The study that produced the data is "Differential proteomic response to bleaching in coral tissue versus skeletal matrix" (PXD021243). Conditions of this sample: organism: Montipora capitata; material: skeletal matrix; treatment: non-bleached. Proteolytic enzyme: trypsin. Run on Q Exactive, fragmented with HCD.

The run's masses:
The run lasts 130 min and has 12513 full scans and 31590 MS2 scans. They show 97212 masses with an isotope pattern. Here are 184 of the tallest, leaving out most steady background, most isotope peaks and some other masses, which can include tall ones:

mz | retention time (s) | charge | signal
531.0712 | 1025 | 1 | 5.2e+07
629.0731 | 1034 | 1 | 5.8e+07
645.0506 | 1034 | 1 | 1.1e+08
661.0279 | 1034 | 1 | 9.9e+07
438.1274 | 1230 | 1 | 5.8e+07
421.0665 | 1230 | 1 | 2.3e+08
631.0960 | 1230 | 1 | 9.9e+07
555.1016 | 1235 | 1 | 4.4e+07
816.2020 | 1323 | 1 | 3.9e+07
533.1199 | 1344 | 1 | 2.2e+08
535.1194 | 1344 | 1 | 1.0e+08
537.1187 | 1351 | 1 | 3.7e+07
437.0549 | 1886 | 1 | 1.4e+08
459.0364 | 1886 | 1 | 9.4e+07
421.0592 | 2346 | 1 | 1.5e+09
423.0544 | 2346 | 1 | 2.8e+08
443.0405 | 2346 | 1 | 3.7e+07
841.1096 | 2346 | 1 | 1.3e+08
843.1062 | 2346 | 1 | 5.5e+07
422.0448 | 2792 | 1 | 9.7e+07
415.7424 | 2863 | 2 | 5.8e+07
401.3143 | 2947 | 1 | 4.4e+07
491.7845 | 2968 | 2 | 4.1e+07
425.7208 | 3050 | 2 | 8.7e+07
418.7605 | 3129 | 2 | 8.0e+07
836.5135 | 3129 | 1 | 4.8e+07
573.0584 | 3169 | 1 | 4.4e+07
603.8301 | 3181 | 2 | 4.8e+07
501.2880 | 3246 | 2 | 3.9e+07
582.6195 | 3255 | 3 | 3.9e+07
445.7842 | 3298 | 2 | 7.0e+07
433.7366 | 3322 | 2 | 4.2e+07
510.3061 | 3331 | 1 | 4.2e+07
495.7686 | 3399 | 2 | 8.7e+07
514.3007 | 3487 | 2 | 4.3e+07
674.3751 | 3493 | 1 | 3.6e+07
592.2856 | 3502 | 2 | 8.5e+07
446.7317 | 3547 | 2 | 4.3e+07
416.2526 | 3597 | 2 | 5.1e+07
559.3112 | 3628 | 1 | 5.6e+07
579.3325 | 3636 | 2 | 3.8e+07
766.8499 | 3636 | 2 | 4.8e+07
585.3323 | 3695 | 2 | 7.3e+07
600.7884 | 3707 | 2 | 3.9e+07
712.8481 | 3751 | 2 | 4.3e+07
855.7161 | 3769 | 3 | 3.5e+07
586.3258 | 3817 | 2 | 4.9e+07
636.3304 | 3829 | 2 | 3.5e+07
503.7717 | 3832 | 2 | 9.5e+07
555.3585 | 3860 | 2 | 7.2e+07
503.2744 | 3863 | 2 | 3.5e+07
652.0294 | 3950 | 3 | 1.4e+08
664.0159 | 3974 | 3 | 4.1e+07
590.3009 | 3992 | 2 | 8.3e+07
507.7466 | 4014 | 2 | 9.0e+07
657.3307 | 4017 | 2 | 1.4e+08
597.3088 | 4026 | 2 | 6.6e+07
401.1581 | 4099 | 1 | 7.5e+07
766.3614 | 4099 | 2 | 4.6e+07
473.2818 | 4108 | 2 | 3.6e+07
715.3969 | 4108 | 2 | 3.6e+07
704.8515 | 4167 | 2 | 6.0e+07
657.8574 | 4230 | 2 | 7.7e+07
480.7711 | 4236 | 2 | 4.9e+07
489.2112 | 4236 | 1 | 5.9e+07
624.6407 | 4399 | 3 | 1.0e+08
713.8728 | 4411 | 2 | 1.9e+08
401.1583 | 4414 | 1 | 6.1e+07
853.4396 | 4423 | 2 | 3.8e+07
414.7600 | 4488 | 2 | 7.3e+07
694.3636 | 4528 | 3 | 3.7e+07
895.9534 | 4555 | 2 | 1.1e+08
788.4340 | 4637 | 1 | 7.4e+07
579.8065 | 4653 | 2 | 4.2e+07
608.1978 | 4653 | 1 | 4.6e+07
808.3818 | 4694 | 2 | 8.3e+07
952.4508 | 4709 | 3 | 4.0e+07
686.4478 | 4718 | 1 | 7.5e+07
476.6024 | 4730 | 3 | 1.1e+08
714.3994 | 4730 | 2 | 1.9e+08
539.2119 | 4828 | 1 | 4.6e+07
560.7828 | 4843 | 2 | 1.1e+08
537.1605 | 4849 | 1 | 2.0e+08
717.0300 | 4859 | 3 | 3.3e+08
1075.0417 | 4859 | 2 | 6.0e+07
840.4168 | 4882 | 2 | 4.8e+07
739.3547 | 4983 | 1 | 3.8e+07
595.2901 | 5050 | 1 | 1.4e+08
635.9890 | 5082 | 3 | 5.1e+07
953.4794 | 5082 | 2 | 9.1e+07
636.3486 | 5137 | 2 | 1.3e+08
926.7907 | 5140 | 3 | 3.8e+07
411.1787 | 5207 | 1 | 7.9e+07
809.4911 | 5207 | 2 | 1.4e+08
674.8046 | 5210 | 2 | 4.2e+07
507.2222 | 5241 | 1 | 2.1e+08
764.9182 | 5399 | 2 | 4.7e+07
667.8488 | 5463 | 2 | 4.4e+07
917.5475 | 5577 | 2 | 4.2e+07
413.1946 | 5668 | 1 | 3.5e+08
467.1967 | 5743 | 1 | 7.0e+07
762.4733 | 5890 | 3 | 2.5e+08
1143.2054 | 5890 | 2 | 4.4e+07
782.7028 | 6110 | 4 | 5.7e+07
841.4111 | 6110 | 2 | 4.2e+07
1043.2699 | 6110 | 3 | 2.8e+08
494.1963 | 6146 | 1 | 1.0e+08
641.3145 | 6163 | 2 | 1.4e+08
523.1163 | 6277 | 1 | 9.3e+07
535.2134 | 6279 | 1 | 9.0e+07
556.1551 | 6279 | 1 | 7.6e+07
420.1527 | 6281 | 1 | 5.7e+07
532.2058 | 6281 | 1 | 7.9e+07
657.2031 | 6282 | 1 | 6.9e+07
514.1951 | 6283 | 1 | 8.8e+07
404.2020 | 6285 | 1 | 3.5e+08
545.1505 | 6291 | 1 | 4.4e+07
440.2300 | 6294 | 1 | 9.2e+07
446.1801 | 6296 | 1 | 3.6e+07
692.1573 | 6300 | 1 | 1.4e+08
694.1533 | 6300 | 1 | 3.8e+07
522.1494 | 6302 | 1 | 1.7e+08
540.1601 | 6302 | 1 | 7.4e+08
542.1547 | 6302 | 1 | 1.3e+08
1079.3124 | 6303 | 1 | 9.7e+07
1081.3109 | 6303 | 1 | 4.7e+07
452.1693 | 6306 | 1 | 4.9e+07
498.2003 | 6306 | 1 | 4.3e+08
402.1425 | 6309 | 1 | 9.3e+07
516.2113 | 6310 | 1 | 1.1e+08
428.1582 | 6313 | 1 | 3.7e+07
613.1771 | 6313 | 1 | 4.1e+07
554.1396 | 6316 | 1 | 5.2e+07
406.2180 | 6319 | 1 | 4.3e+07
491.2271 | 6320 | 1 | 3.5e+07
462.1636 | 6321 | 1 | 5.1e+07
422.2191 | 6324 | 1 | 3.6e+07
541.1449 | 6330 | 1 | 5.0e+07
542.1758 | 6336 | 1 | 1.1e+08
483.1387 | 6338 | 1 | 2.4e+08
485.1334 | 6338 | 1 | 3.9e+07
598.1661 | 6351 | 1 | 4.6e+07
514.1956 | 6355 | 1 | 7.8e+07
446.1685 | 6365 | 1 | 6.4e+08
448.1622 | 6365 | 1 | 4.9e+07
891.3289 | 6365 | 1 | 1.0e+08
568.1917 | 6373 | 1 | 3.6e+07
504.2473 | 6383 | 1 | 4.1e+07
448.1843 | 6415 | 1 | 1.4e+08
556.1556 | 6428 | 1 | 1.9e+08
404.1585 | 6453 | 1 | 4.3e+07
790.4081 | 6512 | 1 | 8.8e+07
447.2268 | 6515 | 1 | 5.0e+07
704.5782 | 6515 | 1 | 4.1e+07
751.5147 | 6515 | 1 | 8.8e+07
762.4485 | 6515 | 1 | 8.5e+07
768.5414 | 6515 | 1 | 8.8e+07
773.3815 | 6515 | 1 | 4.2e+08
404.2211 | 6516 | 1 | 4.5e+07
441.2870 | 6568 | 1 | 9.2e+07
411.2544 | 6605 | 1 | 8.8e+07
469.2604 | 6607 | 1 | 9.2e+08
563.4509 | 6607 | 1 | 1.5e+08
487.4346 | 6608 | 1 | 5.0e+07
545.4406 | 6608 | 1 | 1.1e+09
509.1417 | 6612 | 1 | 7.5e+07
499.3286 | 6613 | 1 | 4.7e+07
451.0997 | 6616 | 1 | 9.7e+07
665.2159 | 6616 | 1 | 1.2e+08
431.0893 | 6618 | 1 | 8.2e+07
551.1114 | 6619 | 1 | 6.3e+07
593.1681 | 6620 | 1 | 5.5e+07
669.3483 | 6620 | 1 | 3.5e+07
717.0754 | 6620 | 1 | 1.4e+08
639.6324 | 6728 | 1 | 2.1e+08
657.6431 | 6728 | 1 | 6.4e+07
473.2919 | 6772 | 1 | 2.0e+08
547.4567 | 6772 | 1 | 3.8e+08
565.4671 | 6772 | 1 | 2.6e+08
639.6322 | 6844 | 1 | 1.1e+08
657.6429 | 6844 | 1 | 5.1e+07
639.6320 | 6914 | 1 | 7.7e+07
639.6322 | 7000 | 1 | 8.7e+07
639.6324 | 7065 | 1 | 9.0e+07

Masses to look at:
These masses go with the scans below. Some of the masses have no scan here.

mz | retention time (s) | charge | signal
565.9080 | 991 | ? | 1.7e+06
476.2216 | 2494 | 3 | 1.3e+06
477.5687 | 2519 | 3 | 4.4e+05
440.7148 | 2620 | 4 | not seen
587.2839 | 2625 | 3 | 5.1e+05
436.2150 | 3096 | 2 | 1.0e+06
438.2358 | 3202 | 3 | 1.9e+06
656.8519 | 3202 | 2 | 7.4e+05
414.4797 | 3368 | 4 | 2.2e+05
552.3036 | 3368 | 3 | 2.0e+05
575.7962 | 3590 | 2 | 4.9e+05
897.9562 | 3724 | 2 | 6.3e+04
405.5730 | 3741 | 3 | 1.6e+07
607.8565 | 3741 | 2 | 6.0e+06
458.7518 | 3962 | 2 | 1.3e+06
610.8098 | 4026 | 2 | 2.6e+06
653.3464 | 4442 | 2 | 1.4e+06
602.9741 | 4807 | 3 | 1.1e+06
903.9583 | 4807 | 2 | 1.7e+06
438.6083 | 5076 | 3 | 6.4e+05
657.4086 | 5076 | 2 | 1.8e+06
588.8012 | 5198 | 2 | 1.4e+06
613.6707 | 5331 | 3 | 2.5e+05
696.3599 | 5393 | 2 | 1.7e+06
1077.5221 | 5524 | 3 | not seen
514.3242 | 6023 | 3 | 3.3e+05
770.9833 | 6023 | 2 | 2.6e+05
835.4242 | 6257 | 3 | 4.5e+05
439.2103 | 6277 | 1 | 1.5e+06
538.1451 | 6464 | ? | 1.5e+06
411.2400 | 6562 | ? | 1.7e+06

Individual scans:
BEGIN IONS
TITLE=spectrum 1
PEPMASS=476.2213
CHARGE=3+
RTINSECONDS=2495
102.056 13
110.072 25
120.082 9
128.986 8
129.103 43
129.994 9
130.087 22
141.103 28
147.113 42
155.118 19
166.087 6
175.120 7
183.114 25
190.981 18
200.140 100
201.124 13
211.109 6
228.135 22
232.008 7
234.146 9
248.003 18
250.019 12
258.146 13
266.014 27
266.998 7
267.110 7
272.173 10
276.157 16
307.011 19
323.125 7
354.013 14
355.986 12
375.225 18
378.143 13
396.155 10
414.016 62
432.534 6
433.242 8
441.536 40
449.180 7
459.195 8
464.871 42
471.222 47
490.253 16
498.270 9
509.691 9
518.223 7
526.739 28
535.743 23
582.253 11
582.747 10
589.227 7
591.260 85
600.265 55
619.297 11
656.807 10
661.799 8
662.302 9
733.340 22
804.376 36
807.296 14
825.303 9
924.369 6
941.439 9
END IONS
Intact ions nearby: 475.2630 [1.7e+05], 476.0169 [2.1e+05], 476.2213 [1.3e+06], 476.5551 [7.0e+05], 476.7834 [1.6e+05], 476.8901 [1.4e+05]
Ion assignments: 147.113 y1 | 276.157 y2 | 375.225 y3 | 490.253 y4 | 619.297 y5 | 733.340 y6 | 804.376 y7 | 941.439 y8 | 471.222 y8(2+) | 535.743 y9(2+) | 600.265 y10(2+) | 656.807 y11(2+) | 228.135 b2 | 129.103 y1-H2O | 130.087 y1-NH3 | 258.146 y2-H2O | 526.739 y9-H2O(2+) | 591.260 y10-H2O(2+) | 211.109 b2-NH3 | 200.140 a2 | 267.110 int. EH | 378.143 int. EEH-H2O | 396.155 int. EEH | 102.056 E immonium | 110.072 H immonium
Leading candidate: NIEEHANEDVEK (near certain)

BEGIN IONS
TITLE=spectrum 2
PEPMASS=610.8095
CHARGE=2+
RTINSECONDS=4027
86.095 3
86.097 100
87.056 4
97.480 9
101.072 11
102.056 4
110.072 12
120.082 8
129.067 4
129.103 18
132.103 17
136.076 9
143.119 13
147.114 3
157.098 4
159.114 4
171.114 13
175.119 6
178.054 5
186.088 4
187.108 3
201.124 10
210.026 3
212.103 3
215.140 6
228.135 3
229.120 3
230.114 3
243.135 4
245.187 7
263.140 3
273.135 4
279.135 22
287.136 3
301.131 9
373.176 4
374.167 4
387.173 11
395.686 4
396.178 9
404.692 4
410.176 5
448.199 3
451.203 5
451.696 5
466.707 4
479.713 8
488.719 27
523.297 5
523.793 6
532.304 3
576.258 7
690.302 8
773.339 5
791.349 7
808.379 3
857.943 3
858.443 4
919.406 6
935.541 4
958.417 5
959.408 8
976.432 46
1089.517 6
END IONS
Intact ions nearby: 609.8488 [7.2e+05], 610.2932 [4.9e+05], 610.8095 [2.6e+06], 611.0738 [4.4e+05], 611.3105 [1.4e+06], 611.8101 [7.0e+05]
Ion assignments: 132.103 y1 | 245.187 y2 | 301.131 b2 | 448.199 b3 | 576.258 b4 | 690.302 b5 | 791.349 b6 | 396.178 b6(2+) | 919.406 b7 | 976.432 b8 | 488.719 b8(2+) | 1089.517 b9 | 773.339 b6-H2O | 387.173 b6-H2O(2+) | 451.203 b7-H2O(2+) | 451.696 b7-NH3(2+) | 958.417 b8-H2O | 959.408 b8-NH3 | 479.713 b8-H2O(2+) | 273.135 a2 | 143.119 int. GL-CO | 171.114 int. GL | 186.088 int. QG | 212.103 int. TQ-H2O | 230.114 int. TQ | 287.136 int. TQG | 86.097 L/I immonium | 87.056 N immonium | 101.072 Q immonium | 110.072 H immonium | 120.082 F immonium | 136.076 Y immonium
Leading candidate: HYFQNTQGLI (near certain)

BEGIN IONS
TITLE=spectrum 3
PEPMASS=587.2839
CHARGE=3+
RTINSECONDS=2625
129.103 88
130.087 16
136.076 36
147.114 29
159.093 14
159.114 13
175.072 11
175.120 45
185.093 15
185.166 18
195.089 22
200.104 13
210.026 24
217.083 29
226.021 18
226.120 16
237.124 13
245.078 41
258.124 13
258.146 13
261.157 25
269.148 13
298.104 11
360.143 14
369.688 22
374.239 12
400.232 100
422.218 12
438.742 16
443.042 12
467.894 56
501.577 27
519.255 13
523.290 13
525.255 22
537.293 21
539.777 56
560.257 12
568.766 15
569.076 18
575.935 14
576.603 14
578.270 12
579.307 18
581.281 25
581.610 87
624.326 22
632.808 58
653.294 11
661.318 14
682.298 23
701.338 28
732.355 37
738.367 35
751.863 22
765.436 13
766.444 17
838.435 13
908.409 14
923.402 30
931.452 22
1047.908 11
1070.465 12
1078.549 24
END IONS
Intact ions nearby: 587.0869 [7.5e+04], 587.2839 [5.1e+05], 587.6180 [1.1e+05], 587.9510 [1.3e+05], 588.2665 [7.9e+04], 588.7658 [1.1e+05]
Ion assignments: 175.120 y1 | 400.232 y3 | 537.293 y4 | 269.148 y4(2+) | 624.326 y5 | 738.367 y6 | 369.688 y6(2+) | 1078.549 y10 | 539.777 y10(2+) | 632.808 y12(2+) | 701.338 y13(2+) | 467.894 y13(3+) | 751.863 y14(2+) | 501.577 y14(3+) | 525.255 y15(3+) | 258.124 b2 | 682.298 b6 | 923.402 b9 | 568.766 b11(2+) | 581.281 parent-H2O(3+) | 581.610 parent-NH3(3+) | 185.093 int. PS | 195.089 int. HG | 226.120 int. PQ | 159.093 W immonium
Leading candidate: WATHGEPSGVNSHPQR (near certain)

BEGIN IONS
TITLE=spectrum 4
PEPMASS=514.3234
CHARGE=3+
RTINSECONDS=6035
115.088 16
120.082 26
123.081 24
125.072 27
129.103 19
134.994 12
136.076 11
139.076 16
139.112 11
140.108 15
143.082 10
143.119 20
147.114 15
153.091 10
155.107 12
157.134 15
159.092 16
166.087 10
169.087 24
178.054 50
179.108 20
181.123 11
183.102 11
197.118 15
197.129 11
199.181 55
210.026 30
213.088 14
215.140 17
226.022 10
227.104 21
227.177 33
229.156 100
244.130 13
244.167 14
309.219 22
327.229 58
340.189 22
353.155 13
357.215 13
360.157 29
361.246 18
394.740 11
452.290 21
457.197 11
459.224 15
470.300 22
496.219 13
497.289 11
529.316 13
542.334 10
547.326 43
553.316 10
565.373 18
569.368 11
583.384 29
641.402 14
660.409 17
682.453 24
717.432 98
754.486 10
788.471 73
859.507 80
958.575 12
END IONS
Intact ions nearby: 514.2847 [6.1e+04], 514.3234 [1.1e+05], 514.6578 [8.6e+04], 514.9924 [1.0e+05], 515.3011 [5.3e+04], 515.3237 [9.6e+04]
Ion assignments: 147.114 y1 | 361.246 y3 | 547.326 y4 | 660.409 y5 | 717.432 y6 | 788.471 y7 | 394.740 y7(2+) | 859.507 y8 | 958.575 y9 | 227.177 b2 | 583.384 b6 | 682.453 b7 | 129.103 y1-H2O | 529.316 y4-H2O | 565.373 b6-H2O | 199.181 a2 | 244.130 int. TAA | 357.215 int. LTAA | 159.092 W immonium
Leading candidate: LLLTAAVAAGLWTIK (near certain)

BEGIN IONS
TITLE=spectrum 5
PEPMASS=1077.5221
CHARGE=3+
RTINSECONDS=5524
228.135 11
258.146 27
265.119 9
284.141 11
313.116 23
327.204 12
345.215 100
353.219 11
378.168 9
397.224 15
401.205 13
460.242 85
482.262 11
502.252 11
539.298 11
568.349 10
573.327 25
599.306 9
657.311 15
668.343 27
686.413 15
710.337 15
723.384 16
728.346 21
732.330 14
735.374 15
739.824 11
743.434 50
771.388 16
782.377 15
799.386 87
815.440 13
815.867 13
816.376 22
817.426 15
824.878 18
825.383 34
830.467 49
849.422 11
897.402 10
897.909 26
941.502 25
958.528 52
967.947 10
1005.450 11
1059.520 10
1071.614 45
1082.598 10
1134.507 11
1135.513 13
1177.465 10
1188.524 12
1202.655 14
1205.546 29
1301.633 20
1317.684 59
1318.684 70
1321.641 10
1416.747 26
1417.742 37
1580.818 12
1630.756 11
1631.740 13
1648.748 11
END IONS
Ion assignments: 345.215 y3 | 460.242 y4 | 573.327 y5 | 686.413 y6 | 743.434 y7 | 258.146 b3 | 327.204 y3-H2O | 378.168 int. YVD
Leading candidate: VASMEGNQGYDALNNTYVDMIQAGIIDPTK isolated at M+2 (toss-up)

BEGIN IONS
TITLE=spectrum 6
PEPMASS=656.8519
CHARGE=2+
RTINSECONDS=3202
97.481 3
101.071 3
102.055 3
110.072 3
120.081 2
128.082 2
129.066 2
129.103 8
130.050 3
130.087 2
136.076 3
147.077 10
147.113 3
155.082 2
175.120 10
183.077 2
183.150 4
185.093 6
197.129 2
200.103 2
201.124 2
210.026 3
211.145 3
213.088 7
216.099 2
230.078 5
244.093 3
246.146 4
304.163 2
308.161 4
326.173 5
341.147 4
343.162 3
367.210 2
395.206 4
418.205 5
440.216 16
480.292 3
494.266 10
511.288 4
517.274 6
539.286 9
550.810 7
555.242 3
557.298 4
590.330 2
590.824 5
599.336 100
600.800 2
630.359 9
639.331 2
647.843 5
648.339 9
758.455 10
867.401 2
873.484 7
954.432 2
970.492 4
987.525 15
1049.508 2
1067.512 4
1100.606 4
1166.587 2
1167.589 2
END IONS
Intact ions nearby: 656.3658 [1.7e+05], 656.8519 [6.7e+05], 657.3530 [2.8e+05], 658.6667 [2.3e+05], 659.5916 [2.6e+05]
Ion assignments: 175.120 y1 | 304.163 y2 | 418.205 y3 | 517.274 y4 | 630.359 y5 | 758.455 y6 | 873.484 y7 | 987.525 y8 | 494.266 y8(2+) | 1100.606 y9 | 550.810 y9(2+) | 599.336 y10(2+) | 213.088 b2 | 326.173 b3 | 440.216 b4 | 555.242 b5 | 970.492 y8-NH3 | 590.330 y10-H2O(2+) | 590.824 y10-NH3(2+) | 308.161 b3-H2O | 185.093 a2 | 647.843 parent-H2O(2+) | 648.339 parent-NH3(2+) | 183.150 int. PL-CO | 211.145 int. PL | 216.099 int. NE-CO | 230.078 int. ND | 244.093 int. NE | 343.162 int. LND | 102.055 E immonium
Leading candidate: DPLNDKLVNER (near certain)

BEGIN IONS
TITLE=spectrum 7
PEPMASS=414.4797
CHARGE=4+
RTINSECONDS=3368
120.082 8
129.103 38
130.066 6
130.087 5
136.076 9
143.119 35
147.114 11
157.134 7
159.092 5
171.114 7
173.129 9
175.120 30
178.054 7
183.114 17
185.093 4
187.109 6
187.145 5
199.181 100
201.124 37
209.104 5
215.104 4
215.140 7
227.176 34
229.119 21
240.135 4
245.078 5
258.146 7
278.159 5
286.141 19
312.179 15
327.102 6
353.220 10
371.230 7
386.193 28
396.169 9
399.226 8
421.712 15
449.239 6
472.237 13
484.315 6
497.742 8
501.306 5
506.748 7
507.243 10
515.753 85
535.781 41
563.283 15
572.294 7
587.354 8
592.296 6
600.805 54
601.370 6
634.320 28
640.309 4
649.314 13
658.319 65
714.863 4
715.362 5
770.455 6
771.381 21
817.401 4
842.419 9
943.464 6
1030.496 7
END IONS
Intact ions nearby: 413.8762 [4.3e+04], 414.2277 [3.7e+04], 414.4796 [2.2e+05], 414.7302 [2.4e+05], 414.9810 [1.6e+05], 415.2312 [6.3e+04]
Ion assignments: 175.120 y1 | 312.179 y2 | 449.239 y3 | 563.283 y4 | 634.320 y5 | 771.381 y6 | 386.193 y6(2+) | 842.419 y7 | 421.712 y7(2+) | 943.464 y8 | 472.237 y8(2+) | 1030.496 y9 | 515.753 y9(2+) | 572.294 y10(2+) | 600.805 y11(2+) | 658.319 y12(2+) | 714.863 y13(2+) | 227.176 b2 | 506.748 y9-H2O(2+) | 507.243 y9-NH3(2+) | 592.296 y11-NH3(2+) | 649.314 y12-H2O(2+) | 199.181 a2 | 143.119 int. GI-CO | 171.114 int. GI | 173.129 int. IS-CO | 183.114 int. IS-H2O | 201.124 int. IS | 209.104 int. AH | 229.119 int. LD | 240.135 int. GIS-H2O | 258.146 int. GIS | 286.141 int. LDG | 399.226 int. LLDG | 715.362 y13(2+) M+1
Leading candidate: LLLDGISTAHANHHR (very likely)

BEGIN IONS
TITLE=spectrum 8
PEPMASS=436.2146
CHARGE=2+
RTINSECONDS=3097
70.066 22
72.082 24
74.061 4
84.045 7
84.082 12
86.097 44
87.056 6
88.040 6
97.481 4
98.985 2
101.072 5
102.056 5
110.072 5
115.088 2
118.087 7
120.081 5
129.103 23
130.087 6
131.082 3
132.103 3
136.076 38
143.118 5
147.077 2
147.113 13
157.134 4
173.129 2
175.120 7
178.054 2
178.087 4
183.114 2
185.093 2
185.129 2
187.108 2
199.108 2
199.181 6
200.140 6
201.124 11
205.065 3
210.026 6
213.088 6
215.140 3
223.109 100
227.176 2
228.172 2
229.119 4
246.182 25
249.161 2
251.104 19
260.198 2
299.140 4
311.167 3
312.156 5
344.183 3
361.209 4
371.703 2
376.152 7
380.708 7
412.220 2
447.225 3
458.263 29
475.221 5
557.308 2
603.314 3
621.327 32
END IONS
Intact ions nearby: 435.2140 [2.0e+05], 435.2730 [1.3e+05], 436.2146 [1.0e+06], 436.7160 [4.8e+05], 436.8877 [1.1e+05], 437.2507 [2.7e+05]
Ion assignments: 147.113 y1 | 246.182 y2 | 361.209 y3 | 458.263 y4 | 621.327 y5 | 311.167 y5(2+) | 251.104 b2 | 129.103 y1-H2O | 130.087 y1-NH3 | 228.172 y2-H2O | 344.183 y3-NH3 | 603.314 y5-H2O | 223.109 a2 | 185.093 int. PD-CO | 213.088 int. PD | 312.156 int. PDV | 376.152 int. YPD | 475.221 int. YPDV | 70.066 P immonium | 72.082 V immonium | 84.082 K-NH3 immonium | 88.040 D immonium | 136.076 Y immonium
Leading candidate: SYYPDVK (near certain)

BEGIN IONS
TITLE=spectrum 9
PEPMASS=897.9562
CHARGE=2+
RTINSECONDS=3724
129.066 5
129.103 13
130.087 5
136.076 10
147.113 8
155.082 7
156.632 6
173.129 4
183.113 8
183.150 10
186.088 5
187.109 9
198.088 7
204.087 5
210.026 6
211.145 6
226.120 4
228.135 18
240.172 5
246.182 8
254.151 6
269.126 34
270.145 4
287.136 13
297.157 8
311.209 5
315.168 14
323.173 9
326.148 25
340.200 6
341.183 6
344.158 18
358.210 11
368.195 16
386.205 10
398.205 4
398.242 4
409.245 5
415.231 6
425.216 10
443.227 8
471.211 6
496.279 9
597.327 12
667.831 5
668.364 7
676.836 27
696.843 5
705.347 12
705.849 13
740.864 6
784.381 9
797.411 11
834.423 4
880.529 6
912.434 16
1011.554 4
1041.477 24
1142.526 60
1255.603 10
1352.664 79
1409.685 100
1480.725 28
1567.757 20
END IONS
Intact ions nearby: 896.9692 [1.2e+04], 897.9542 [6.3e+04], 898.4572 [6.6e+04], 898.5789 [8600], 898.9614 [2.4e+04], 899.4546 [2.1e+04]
Ion assignments: 147.113 y1 | 246.182 y2 | 409.245 y3 | 496.279 y4 | 597.327 y5 | 668.364 y6 | 797.411 y7 | 912.434 y8 | 1041.477 y9 | 1142.526 y10 | 1255.603 y11 | 1352.664 y12 | 676.836 y12(2+) | 1409.685 y13 | 705.347 y13(2+) | 1480.725 y14 | 740.864 y14(2+) | 1567.757 y15 | 784.381 y15(2+) | 129.066 b2 | 228.135 b3 | 315.168 b4 | 386.205 b5 | 443.227 b6 | 129.103 y1-H2O | 130.087 y1-NH3 | 667.831 y12-H2O(2+) | 297.157 b4-H2O | 368.195 b5-H2O | 425.216 b6-H2O | 358.210 a5 | 415.231 a6 | 155.082 int. GP | 183.150 int. PI-CO | 187.109 int. VS | 211.145 int. PI | 226.120 int. AGP | 136.076 Y immonium | 705.849 y13(2+) M+1
Leading candidate: GAVSAGPITEDEATSYVK (very likely)

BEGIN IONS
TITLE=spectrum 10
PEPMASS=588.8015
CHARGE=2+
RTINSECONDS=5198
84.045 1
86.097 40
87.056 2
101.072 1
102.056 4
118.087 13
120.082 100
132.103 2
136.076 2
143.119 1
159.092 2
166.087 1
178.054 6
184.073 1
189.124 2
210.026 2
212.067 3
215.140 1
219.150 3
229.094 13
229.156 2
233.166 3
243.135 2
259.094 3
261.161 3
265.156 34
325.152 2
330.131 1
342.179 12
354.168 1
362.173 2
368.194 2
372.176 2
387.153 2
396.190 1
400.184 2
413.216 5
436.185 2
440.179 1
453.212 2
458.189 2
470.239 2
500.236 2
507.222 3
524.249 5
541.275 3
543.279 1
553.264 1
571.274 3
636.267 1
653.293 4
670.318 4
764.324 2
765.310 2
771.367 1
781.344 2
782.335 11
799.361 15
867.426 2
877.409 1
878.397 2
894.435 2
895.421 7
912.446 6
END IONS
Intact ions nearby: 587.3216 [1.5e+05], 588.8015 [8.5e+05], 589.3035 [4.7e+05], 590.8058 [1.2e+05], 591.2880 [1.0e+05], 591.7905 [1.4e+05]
Ion assignments: 118.087 y1 | 265.156 y2 | 229.094 b2 | 342.179 b3 | 413.216 b4 | 470.239 b5 | 541.275 b6 | 670.318 b7 | 799.361 b8 | 912.446 b9 | 212.067 b2-NH3 | 325.152 b3-NH3 | 396.190 b4-NH3 | 453.212 b5-NH3 | 524.249 b6-NH3 | 653.293 b7-NH3 | 781.344 b8-H2O | 782.335 b8-NH3 | 894.435 b9-H2O | 895.421 b9-NH3 | 87.056 a1 | 771.367 a8 | 215.140 int. EL-CO | 233.166 int. LF-CO | 243.135 int. EL | 259.094 int. EE | 261.161 int. LF | 330.131 int. AEE | 354.168 int. EEL-H2O | 372.176 int. EEL | 387.153 int. GAEE | 84.045 E-H2O immonium | 86.097 L/I immonium | 102.056 E immonium | 120.082 F immonium
Leading candidate: NNLAGAEELFV (near certain)

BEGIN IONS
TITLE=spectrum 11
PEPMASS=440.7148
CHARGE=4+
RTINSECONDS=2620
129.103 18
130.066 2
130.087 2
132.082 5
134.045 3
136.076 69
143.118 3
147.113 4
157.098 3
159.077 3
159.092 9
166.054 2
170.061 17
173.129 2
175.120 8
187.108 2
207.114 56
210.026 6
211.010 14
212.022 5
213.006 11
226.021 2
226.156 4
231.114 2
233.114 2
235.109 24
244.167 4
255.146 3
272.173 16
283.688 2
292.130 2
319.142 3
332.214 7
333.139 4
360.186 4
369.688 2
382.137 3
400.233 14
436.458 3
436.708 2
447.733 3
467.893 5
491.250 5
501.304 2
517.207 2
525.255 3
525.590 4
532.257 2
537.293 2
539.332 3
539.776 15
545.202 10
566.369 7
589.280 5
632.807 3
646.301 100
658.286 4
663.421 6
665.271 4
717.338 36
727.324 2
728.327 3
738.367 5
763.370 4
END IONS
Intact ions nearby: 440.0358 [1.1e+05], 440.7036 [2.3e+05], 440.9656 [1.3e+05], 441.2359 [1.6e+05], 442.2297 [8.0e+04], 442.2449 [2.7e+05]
Same neutral mass as scan 3, in a different charge state and at about the same time. Recurring here: scan 3's y3, y4, y6, y6(2+), y10(2+), y12(2+), y13(3+) and y15(3+).
Ion assignments: 175.120 y1 | 400.233 y3 | 537.293 y4 | 738.367 y6 | 369.688 y6(2+) | 447.733 y8(2+) | 491.250 y9(2+) | 539.776 y10(2+) | 360.186 y10(3+) | 632.807 y12(2+) | 467.893 y13(3+) | 525.255 y15(3+) | 436.458 parent-NH3(4+) | 159.092 W immonium | 436.708 parent-NH3(4+) M+1 | 525.590 y15(3+) M+1
Leading candidate: WATHGEPSGVNSHPQR (very likely)

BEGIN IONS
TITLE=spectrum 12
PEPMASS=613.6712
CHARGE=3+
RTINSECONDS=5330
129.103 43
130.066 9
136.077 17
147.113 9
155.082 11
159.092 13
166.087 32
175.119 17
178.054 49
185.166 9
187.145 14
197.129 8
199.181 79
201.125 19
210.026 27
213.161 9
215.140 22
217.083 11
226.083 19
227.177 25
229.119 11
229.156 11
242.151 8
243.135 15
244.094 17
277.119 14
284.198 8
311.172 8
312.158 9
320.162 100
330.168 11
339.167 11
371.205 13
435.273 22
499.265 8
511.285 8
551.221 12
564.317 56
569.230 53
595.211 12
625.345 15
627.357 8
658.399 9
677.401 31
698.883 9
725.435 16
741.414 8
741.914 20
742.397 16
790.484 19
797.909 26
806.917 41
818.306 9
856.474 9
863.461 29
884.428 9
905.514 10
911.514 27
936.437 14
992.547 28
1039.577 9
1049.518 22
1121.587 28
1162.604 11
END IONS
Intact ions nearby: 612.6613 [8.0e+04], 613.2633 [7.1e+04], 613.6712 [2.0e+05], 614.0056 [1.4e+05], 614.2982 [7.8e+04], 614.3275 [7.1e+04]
Ion assignments: 147.113 y1 | 371.205 y3 | 499.265 y4 | 725.435 y6 | 911.514 y7 | 1039.577 y8 | 627.357 y10(2+) | 741.414 y12(2+) | 244.094 b2 | 129.103 y1-H2O | 511.285 y8-H2O(2+) | 226.083 b2-H2O | 339.167 b3-H2O | 159.092 W immonium | 741.914 y12(2+) M+1
Leading candidate: ENIDITLQWLIQHSK isolated at M+1 (very likely)

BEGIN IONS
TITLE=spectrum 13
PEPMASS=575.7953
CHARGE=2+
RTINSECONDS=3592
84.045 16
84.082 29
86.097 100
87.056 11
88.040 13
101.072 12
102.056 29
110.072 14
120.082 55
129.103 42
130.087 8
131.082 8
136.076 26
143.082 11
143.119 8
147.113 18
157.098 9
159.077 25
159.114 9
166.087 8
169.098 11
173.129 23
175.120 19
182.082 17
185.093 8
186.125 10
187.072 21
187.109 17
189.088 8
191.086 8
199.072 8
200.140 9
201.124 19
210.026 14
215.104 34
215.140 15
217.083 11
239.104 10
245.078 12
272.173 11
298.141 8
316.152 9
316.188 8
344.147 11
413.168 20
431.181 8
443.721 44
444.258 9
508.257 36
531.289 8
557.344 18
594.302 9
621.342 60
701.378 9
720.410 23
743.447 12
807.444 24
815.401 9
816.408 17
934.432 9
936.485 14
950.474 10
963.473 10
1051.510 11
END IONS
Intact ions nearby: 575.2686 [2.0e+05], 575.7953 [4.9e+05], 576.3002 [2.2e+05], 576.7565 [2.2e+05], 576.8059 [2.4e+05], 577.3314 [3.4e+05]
Ion assignments: 175.120 y1 | 508.257 y4 | 621.342 y5 | 720.410 y6 | 807.444 y7 | 936.485 y8 | 1051.510 y9 | 215.104 b2 | 344.147 b3 | 431.181 b4 | 444.258 y4-CH4SO | 557.344 y5-CH4SO | 743.447 y7-CH4SO | 413.168 b4-H2O | 187.109 a2 | 316.152 a3 | 84.045 E-H2O immonium | 86.097 L/I immonium | 88.040 D immonium | 102.056 E immonium
Leading candidate: VDESVLSM(ox)VR (near certain)

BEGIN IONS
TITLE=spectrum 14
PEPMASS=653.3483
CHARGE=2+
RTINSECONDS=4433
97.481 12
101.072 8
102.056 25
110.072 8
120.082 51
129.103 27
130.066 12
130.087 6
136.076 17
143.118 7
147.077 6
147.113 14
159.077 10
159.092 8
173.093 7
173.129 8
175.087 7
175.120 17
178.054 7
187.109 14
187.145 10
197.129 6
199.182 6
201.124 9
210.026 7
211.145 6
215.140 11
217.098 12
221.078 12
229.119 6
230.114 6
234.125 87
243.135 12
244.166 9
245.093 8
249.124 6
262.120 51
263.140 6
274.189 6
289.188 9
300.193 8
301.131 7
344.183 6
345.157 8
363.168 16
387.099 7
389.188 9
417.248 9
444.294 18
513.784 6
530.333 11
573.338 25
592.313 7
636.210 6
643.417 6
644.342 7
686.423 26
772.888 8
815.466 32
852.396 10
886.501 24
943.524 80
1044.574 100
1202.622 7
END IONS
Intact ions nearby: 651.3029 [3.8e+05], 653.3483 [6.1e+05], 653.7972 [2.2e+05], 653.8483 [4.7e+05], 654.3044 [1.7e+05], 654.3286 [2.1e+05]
Ion assignments: 175.120 y1 | 274.189 y2 | 444.294 y4 | 573.338 y5 | 686.423 y6 | 815.466 y7 | 886.501 y8 | 943.524 y9 | 1044.574 y10 | 262.120 b2 | 363.168 b3 | 513.784 y10-H2O(2+) | 245.093 b2-NH3 | 345.157 b3-H2O | 234.125 a2 | 644.342 parent-H2O(2+) | 159.077 int. TG | 215.140 int. EI-CO | 230.114 int. TGA | 243.135 int. EI | 249.124 int. FT | 102.056 E immonium | 120.082 F immonium
Leading candidate: NFTGAEIEGLVR (near certain)

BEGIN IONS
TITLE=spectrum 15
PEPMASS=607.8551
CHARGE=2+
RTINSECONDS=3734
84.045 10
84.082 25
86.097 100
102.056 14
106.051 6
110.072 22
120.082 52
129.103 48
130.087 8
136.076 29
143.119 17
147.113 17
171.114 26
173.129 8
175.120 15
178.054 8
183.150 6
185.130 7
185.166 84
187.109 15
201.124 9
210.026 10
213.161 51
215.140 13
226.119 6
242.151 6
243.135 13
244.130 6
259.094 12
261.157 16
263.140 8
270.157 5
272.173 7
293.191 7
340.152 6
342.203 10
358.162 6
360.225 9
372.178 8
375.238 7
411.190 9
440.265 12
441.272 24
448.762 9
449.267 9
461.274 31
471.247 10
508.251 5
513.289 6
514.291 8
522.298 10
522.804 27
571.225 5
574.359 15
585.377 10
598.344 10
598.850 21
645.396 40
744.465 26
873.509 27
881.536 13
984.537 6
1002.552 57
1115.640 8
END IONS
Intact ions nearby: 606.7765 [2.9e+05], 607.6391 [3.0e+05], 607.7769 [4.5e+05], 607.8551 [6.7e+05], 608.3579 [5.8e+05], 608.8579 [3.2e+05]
Ion assignments: 147.113 y1 | 261.157 y2 | 360.225 y3 | 461.274 y4 | 574.359 y5 | 645.396 y6 | 744.465 y7 | 873.509 y8 | 1002.552 y9 | 1115.640 y10 | 213.161 b2 | 342.203 b3 | 471.247 b4 | 129.103 y1-H2O | 130.087 y1-NH3 | 244.130 y2-NH3 | 984.537 y9-H2O | 185.166 a2 | 598.850 parent-H2O(2+) | 143.119 int. VA-CO | 171.114 int. VA | 173.129 int. TV-CO | 185.130 int. AI | 201.124 int. TV | 215.140 int. IT | 243.135 int. LE | 259.094 int. EE | 340.152 int. EEV-H2O | 358.162 int. EEV | 372.178 int. LEE | 84.045 E-H2O immonium | 84.082 K-NH3 immonium | 86.097 L/I immonium | 102.056 E immonium
Leading candidate: VLEEVAITVNK (near certain)

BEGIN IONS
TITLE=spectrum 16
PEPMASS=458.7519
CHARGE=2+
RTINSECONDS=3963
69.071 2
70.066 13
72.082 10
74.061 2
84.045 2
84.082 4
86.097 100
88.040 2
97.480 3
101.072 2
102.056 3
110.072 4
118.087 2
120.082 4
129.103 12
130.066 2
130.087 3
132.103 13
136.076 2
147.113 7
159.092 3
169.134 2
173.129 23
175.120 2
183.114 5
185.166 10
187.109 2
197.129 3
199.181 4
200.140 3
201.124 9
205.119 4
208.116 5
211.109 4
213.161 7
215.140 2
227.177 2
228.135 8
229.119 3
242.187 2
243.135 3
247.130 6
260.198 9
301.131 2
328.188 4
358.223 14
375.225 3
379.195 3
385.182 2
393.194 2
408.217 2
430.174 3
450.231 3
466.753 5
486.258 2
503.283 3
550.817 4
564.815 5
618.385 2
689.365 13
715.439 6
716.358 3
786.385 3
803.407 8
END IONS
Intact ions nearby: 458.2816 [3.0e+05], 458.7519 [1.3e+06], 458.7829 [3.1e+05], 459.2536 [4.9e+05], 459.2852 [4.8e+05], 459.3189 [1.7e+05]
Ion assignments: 147.113 y1 | 260.198 y2 | 375.225 y3 | 503.283 y4 | 689.365 y5 | 803.407 y6 | 228.135 b2 | 129.103 y1-H2O | 130.087 y1-NH3 | 242.187 y2-H2O | 486.258 y4-NH3 | 786.385 y6-NH3 | 211.109 b2-NH3 | 200.140 a2 | 450.231 parent-NH3(2+) | 201.124 int. DL-CO | 229.119 int. DL | 301.131 int. NW | 430.174 int. WQD | 84.045 Q-NH3 immonium | 84.082 K-NH3 immonium | 86.097 L/I immonium | 88.040 D immonium | 101.072 Q immonium | 159.092 W immonium
Leading candidate: INWQDLK (near certain)

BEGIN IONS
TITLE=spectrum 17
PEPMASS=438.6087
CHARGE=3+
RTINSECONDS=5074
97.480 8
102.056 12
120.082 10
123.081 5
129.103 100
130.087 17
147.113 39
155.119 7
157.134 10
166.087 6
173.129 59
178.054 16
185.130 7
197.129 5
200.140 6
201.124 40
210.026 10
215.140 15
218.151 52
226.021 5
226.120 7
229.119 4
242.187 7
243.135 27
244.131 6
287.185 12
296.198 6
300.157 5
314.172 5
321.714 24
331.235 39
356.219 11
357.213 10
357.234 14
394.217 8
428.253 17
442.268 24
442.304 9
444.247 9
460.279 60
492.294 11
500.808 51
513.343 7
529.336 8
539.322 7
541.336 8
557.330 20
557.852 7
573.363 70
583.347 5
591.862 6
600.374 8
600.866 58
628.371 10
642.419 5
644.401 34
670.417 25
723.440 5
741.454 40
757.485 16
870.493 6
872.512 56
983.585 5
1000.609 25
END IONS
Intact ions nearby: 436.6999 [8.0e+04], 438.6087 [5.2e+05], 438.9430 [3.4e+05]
Ion assignments: 147.113 y1 | 218.151 y2 | 331.235 y3 | 460.279 y4 | 573.363 y5 | 287.185 y5(2+) | 644.401 y6 | 757.485 y7 | 872.512 y8 | 1000.609 y9 | 500.808 y9(2+) | 600.866 y11(2+) | 201.124 b2 | 442.304 b4 | 557.330 b5 | 670.417 b6 | 741.454 b7 | 983.585 b9 | 492.294 b9(2+) | 129.103 y1-H2O | 130.087 y1-NH3 | 200.140 y2-H2O | 442.268 y4-H2O | 591.862 y11-H2O(2+) | 296.198 b3-H2O | 539.322 b5-H2O | 723.440 b7-H2O | 173.129 a2 | 529.336 a5 | 642.419 a6 | 157.134 int. LA-CO | 185.130 int. LA | 215.140 int. LE-CO | 229.119 int. DL | 242.187 int. IK | 243.135 int. LE | 244.131 int. KD | 300.157 int. DLA | 314.172 int. ALE | 356.219 int. LEL | 357.213 int. IKD | 428.253 int. KDLA | 444.247 int. SIKD | 102.056 E immonium
Leading candidate: LSIKDLALELAK (near certain)

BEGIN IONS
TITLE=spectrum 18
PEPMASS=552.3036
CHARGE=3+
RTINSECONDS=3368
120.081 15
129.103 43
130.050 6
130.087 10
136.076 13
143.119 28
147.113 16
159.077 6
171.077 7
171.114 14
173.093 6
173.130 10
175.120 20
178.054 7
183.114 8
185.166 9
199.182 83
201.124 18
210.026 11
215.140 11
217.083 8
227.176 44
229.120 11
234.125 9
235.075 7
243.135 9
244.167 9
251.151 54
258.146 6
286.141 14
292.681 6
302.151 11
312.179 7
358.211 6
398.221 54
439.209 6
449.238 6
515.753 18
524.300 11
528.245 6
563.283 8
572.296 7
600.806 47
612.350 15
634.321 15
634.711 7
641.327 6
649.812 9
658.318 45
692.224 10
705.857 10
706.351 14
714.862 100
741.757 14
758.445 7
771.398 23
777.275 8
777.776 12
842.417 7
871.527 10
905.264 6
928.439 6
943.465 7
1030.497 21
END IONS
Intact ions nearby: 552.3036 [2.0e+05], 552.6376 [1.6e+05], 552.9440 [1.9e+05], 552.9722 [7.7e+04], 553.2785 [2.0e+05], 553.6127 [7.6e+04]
The same neutral mass as scan 7, in a different charge state and at about the same time. The peaks in common include that scan's y7, y8, y9, y9(2+), y10(2+), y11(2+), y12(2+) and y13(2+).
Ion assignments: 175.120 y1 | 312.179 y2 | 449.238 y3 | 563.283 y4 | 634.321 y5 | 842.417 y7 | 943.465 y8 | 1030.497 y9 | 515.753 y9(2+) | 572.296 y10(2+) | 600.806 y11(2+) | 658.318 y12(2+) | 714.862 y13(2+) | 771.398 y14(2+) | 227.176 b2 | 649.812 y12-NH3(2+) | 705.857 y13-H2O(2+) | 706.351 y13-NH3(2+) | 199.182 a2 | 143.119 int. GI-CO | 171.114 int. GI | 173.093 int. TA | 173.130 int. IS-CO | 183.114 int. IS-H2O | 201.124 int. IS | 229.120 int. LD | 258.146 int. GIS | 286.141 int. LDG
Leading candidate: LLLDGISTAHANHHR (very likely)

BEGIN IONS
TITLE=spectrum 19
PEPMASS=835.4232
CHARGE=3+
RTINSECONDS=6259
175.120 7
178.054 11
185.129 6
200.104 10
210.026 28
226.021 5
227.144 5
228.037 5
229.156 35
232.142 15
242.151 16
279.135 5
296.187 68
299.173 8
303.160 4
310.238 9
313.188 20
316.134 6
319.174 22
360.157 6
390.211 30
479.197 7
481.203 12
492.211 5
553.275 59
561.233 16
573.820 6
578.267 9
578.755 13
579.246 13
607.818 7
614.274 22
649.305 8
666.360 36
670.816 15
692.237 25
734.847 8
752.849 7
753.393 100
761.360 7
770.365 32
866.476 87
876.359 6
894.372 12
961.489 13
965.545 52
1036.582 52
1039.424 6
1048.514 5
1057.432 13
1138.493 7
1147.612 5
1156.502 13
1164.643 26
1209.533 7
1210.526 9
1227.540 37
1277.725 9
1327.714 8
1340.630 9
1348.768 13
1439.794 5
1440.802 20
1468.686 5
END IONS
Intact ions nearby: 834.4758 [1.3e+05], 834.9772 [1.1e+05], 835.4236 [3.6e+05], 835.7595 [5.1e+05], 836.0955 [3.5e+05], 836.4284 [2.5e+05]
Ion assignments: 175.120 y1 | 232.142 y2 | 319.174 y3 | 390.211 y4 | 553.275 y5 | 666.360 y6 | 753.393 y7 | 866.476 y8 | 965.545 y9 | 1036.582 y10 | 1164.643 y11 | 1277.725 y12 | 1348.768 y13 | 492.211 b4 | 579.246 b5 | 894.372 b8 | 1057.432 b9 | 1156.502 b10 | 1227.540 b11 | 1340.630 b12 | 1468.686 b13 | 1147.612 y11-NH3 | 573.820 y11-H2O(2+) | 360.157 b3-H2O | 561.233 b5-H2O | 876.359 b8-H2O | 1039.424 b9-H2O | 1138.493 b10-H2O | 1209.533 b11-H2O | 185.129 int. AI | 200.104 int. QA | 242.151 int. IQ | 299.173 int. QAV | 313.188 int. AIQ | 316.134 int. PAM(ox) | 479.197 int. PAM(ox)Y | 578.267 int. PAM(ox)YV | 649.305 int. PAM(ox)YVA | 1210.526 b11-H2O M+1
Leading candidate: ETFNSPAM(ox)YVAIQAVLSLYASGR (very likely)

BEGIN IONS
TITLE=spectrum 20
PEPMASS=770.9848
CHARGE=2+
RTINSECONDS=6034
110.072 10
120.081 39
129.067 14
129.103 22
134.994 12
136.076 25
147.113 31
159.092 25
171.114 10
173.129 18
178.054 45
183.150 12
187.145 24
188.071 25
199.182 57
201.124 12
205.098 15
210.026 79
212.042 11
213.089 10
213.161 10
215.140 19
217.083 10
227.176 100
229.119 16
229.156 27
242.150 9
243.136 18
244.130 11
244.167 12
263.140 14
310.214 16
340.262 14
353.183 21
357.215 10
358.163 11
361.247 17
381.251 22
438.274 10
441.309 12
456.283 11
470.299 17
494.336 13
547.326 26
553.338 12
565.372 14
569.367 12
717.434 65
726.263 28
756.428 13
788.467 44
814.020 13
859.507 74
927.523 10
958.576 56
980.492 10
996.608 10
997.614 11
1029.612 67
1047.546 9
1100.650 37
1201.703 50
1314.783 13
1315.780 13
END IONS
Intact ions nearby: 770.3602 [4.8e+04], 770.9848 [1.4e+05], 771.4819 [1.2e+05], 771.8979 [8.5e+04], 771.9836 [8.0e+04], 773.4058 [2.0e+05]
The same neutral mass as scan 4, at another charge and at about the same time. The peaks in common include scan 4's b2, y1, y3, y4, y6, y7, y8 and y9.
Ion assignments: 147.113 y1 | 361.247 y3 | 547.326 y4 | 717.434 y6 | 788.467 y7 | 859.507 y8 | 958.576 y9 | 1029.612 y10 | 1100.650 y11 | 1201.703 y12 | 1314.783 y13 | 227.176 b2 | 340.262 b3 | 441.309 b4 | 129.103 y1-H2O | 494.336 b5-H2O | 565.372 b6-H2O | 199.182 a2 | 129.067 int. AG | 171.114 int. AV | 187.145 int. LT-CO | 215.140 int. LT | 242.150 int. AAV | 244.130 int. TAA | 357.215 int. LTAA | 159.092 W immonium | 1315.780 y13 M+1
Leading candidate: LLLTAAVAAGLWTIK (very likely)

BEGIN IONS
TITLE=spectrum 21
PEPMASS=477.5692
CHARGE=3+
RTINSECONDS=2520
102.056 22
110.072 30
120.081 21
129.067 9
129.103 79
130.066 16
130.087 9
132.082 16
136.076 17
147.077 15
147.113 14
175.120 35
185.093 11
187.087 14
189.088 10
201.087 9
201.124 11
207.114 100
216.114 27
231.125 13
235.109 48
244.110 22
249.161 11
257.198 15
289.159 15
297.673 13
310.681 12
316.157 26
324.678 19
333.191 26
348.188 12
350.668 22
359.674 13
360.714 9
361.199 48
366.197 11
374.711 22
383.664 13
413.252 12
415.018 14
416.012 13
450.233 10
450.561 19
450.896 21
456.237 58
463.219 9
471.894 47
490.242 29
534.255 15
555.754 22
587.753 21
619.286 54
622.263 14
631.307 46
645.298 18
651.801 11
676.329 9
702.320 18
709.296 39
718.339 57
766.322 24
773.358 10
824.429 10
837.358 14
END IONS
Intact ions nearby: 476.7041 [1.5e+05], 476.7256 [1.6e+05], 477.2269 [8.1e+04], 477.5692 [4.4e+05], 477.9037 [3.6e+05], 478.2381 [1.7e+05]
Ion assignments: 175.120 y1 | 361.199 y2 | 490.242 y3 | 619.286 y4 | 766.322 y5 | 383.664 y5(2+) | 837.358 y6 | 587.753 y9(2+) | 651.801 y10(2+) | 257.198 b2 | 129.103 b2(2+) | 297.673 b5(2+) | 333.191 b6(2+) | 702.320 y5-CH4SO | 773.358 y6-CH4SO | 555.754 y9-CH4SO(2+) | 289.159 b5-NH3(2+) | 324.678 b6-NH3(2+) | 456.237 parent-CH4SO(3+) | 471.894 parent-NH3(3+) | 102.056 E immonium | 110.072 H immonium
Leading candidate: KKHEAAM(ox)EEWR (near certain)

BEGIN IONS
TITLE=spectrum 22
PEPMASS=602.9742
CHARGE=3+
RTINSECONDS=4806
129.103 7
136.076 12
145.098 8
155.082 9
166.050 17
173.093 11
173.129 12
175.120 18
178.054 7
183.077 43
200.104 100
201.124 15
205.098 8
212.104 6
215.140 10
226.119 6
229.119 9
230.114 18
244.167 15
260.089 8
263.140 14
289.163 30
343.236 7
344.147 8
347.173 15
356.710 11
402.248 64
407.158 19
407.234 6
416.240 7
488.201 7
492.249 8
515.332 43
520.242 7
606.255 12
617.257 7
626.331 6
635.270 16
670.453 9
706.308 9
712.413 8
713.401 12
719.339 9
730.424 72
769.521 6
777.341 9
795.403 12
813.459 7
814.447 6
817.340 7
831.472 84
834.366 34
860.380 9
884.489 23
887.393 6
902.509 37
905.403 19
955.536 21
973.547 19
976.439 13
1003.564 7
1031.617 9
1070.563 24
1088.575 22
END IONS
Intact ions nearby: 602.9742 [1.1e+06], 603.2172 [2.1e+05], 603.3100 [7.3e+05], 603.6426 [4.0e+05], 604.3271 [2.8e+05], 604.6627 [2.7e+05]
Ion assignments: 175.120 y1 | 289.163 y2 | 402.248 y3 | 515.332 y4 | 730.424 y6 | 831.472 y7 | 416.240 y7(2+) | 902.509 y8 | 973.547 y9 | 1088.575 y10 | 200.104 b2 | 347.173 b3 | 606.255 b6 | 719.339 b7 | 834.366 b8 | 905.403 b9 | 976.439 b10 | 712.413 y6-H2O | 713.401 y6-NH3 | 356.710 y6-H2O(2+) | 813.459 y7-H2O | 814.447 y7-NH3 | 407.234 y7-H2O(2+) | 955.536 y9-H2O | 1070.563 y10-H2O | 795.403 y15-H2O(2+) | 183.077 b2-NH3 | 817.340 b8-NH3 | 887.393 b9-H2O | 145.098 int. AT-CO | 155.082 int. AT-H2O | 173.093 int. AT | 173.129 int. SL-CO | 201.124 int. SL | 205.098 int. FG | 212.104 int. TQ-H2O | 229.119 int. DL | 230.114 int. TQ | 260.089 int. GSD | 344.147 int. DLD | 407.158 int. FGSD
Leading candidate: AQFGSDLDAATQSLLNR (near certain)

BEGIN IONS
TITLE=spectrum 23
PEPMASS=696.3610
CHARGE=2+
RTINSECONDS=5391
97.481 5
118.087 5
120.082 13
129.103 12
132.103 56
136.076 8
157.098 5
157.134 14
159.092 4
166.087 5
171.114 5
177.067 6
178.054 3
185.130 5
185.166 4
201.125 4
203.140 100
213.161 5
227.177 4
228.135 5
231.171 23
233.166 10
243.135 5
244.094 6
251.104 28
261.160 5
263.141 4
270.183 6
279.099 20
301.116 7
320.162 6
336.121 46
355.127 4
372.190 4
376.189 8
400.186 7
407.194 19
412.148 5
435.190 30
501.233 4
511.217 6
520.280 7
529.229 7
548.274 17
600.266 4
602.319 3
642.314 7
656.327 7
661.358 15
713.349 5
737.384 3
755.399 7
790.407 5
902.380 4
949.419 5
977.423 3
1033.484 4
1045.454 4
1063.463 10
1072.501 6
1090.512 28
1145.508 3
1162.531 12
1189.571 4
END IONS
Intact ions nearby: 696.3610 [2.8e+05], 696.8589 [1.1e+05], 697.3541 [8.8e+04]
Ion assignments: 132.103 y1 | 203.140 y2 | 602.319 y6 | 279.099 b2 | 336.121 b3 | 435.190 b4 | 548.274 b5 | 661.358 b6 | 790.407 b7 | 1033.484 b9 | 1090.512 b10 | 1189.571 b11 | 185.130 y2-H2O | 713.349 y7-H2O | 1072.501 b10-H2O | 251.104 a2 | 407.194 a4 | 520.280 a5 | 129.103 int. GV-CO | 157.098 int. GV | 171.114 int. VA | 185.166 int. VL-CO | 213.161 int. VL | 227.177 int. LL | 228.135 int. GVA | 243.135 int. LE | 244.094 int. DQ | 270.183 int. GVL | 301.116 int. DQG | 320.162 int. YGV | 400.186 int. DQGV | 136.076 Y immonium
Leading candidate: DYGVLLEDQGVAL (near certain)

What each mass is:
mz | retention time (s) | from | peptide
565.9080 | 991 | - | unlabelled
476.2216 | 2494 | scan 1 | NIEEHANEDVEK
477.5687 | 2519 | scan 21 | KKHEAAM(ox)EEWR
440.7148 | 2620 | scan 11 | WATHGEPSGVNSHPQR
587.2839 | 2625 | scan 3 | WATHGEPSGVNSHPQR
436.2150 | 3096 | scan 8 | SYYPDVK
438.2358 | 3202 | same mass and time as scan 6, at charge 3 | DPLNDKLVNER
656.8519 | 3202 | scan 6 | DPLNDKLVNER
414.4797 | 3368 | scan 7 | LLLDGISTAHANHHR
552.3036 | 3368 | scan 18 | LLLDGISTAHANHHR
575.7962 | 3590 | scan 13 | VDESVLSM(ox)VR
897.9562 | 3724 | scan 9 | GAVSAGPITEDEATSYVK
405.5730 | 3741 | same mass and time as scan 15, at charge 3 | VLEEVAITVNK
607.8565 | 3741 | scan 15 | VLEEVAITVNK
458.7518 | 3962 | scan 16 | INWQDLK
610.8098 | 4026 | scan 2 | HYFQNTQGLI
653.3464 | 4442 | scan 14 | NFTGAEIEGLVR
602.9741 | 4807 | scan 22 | AQFGSDLDAATQSLLNR
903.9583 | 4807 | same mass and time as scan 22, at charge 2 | AQFGSDLDAATQSLLNR
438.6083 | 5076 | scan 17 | LSIKDLALELAK
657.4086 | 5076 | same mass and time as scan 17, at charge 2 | LSIKDLALELAK
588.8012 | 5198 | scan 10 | NNLAGAEELFV
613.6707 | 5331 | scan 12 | ENIDITLQWLIQHSK isolated at M+1
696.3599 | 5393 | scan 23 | DYGVLLEDQGVAL
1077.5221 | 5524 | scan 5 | VASMEGNQGYDALNNTYVDMIQAGIIDPTK isolated at M+2 (uncertain)
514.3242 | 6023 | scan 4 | LLLTAAVAAGLWTIK
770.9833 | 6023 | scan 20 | LLLTAAVAAGLWTIK
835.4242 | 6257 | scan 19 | ETFNSPAM(ox)YVAIQAVLSLYASGR
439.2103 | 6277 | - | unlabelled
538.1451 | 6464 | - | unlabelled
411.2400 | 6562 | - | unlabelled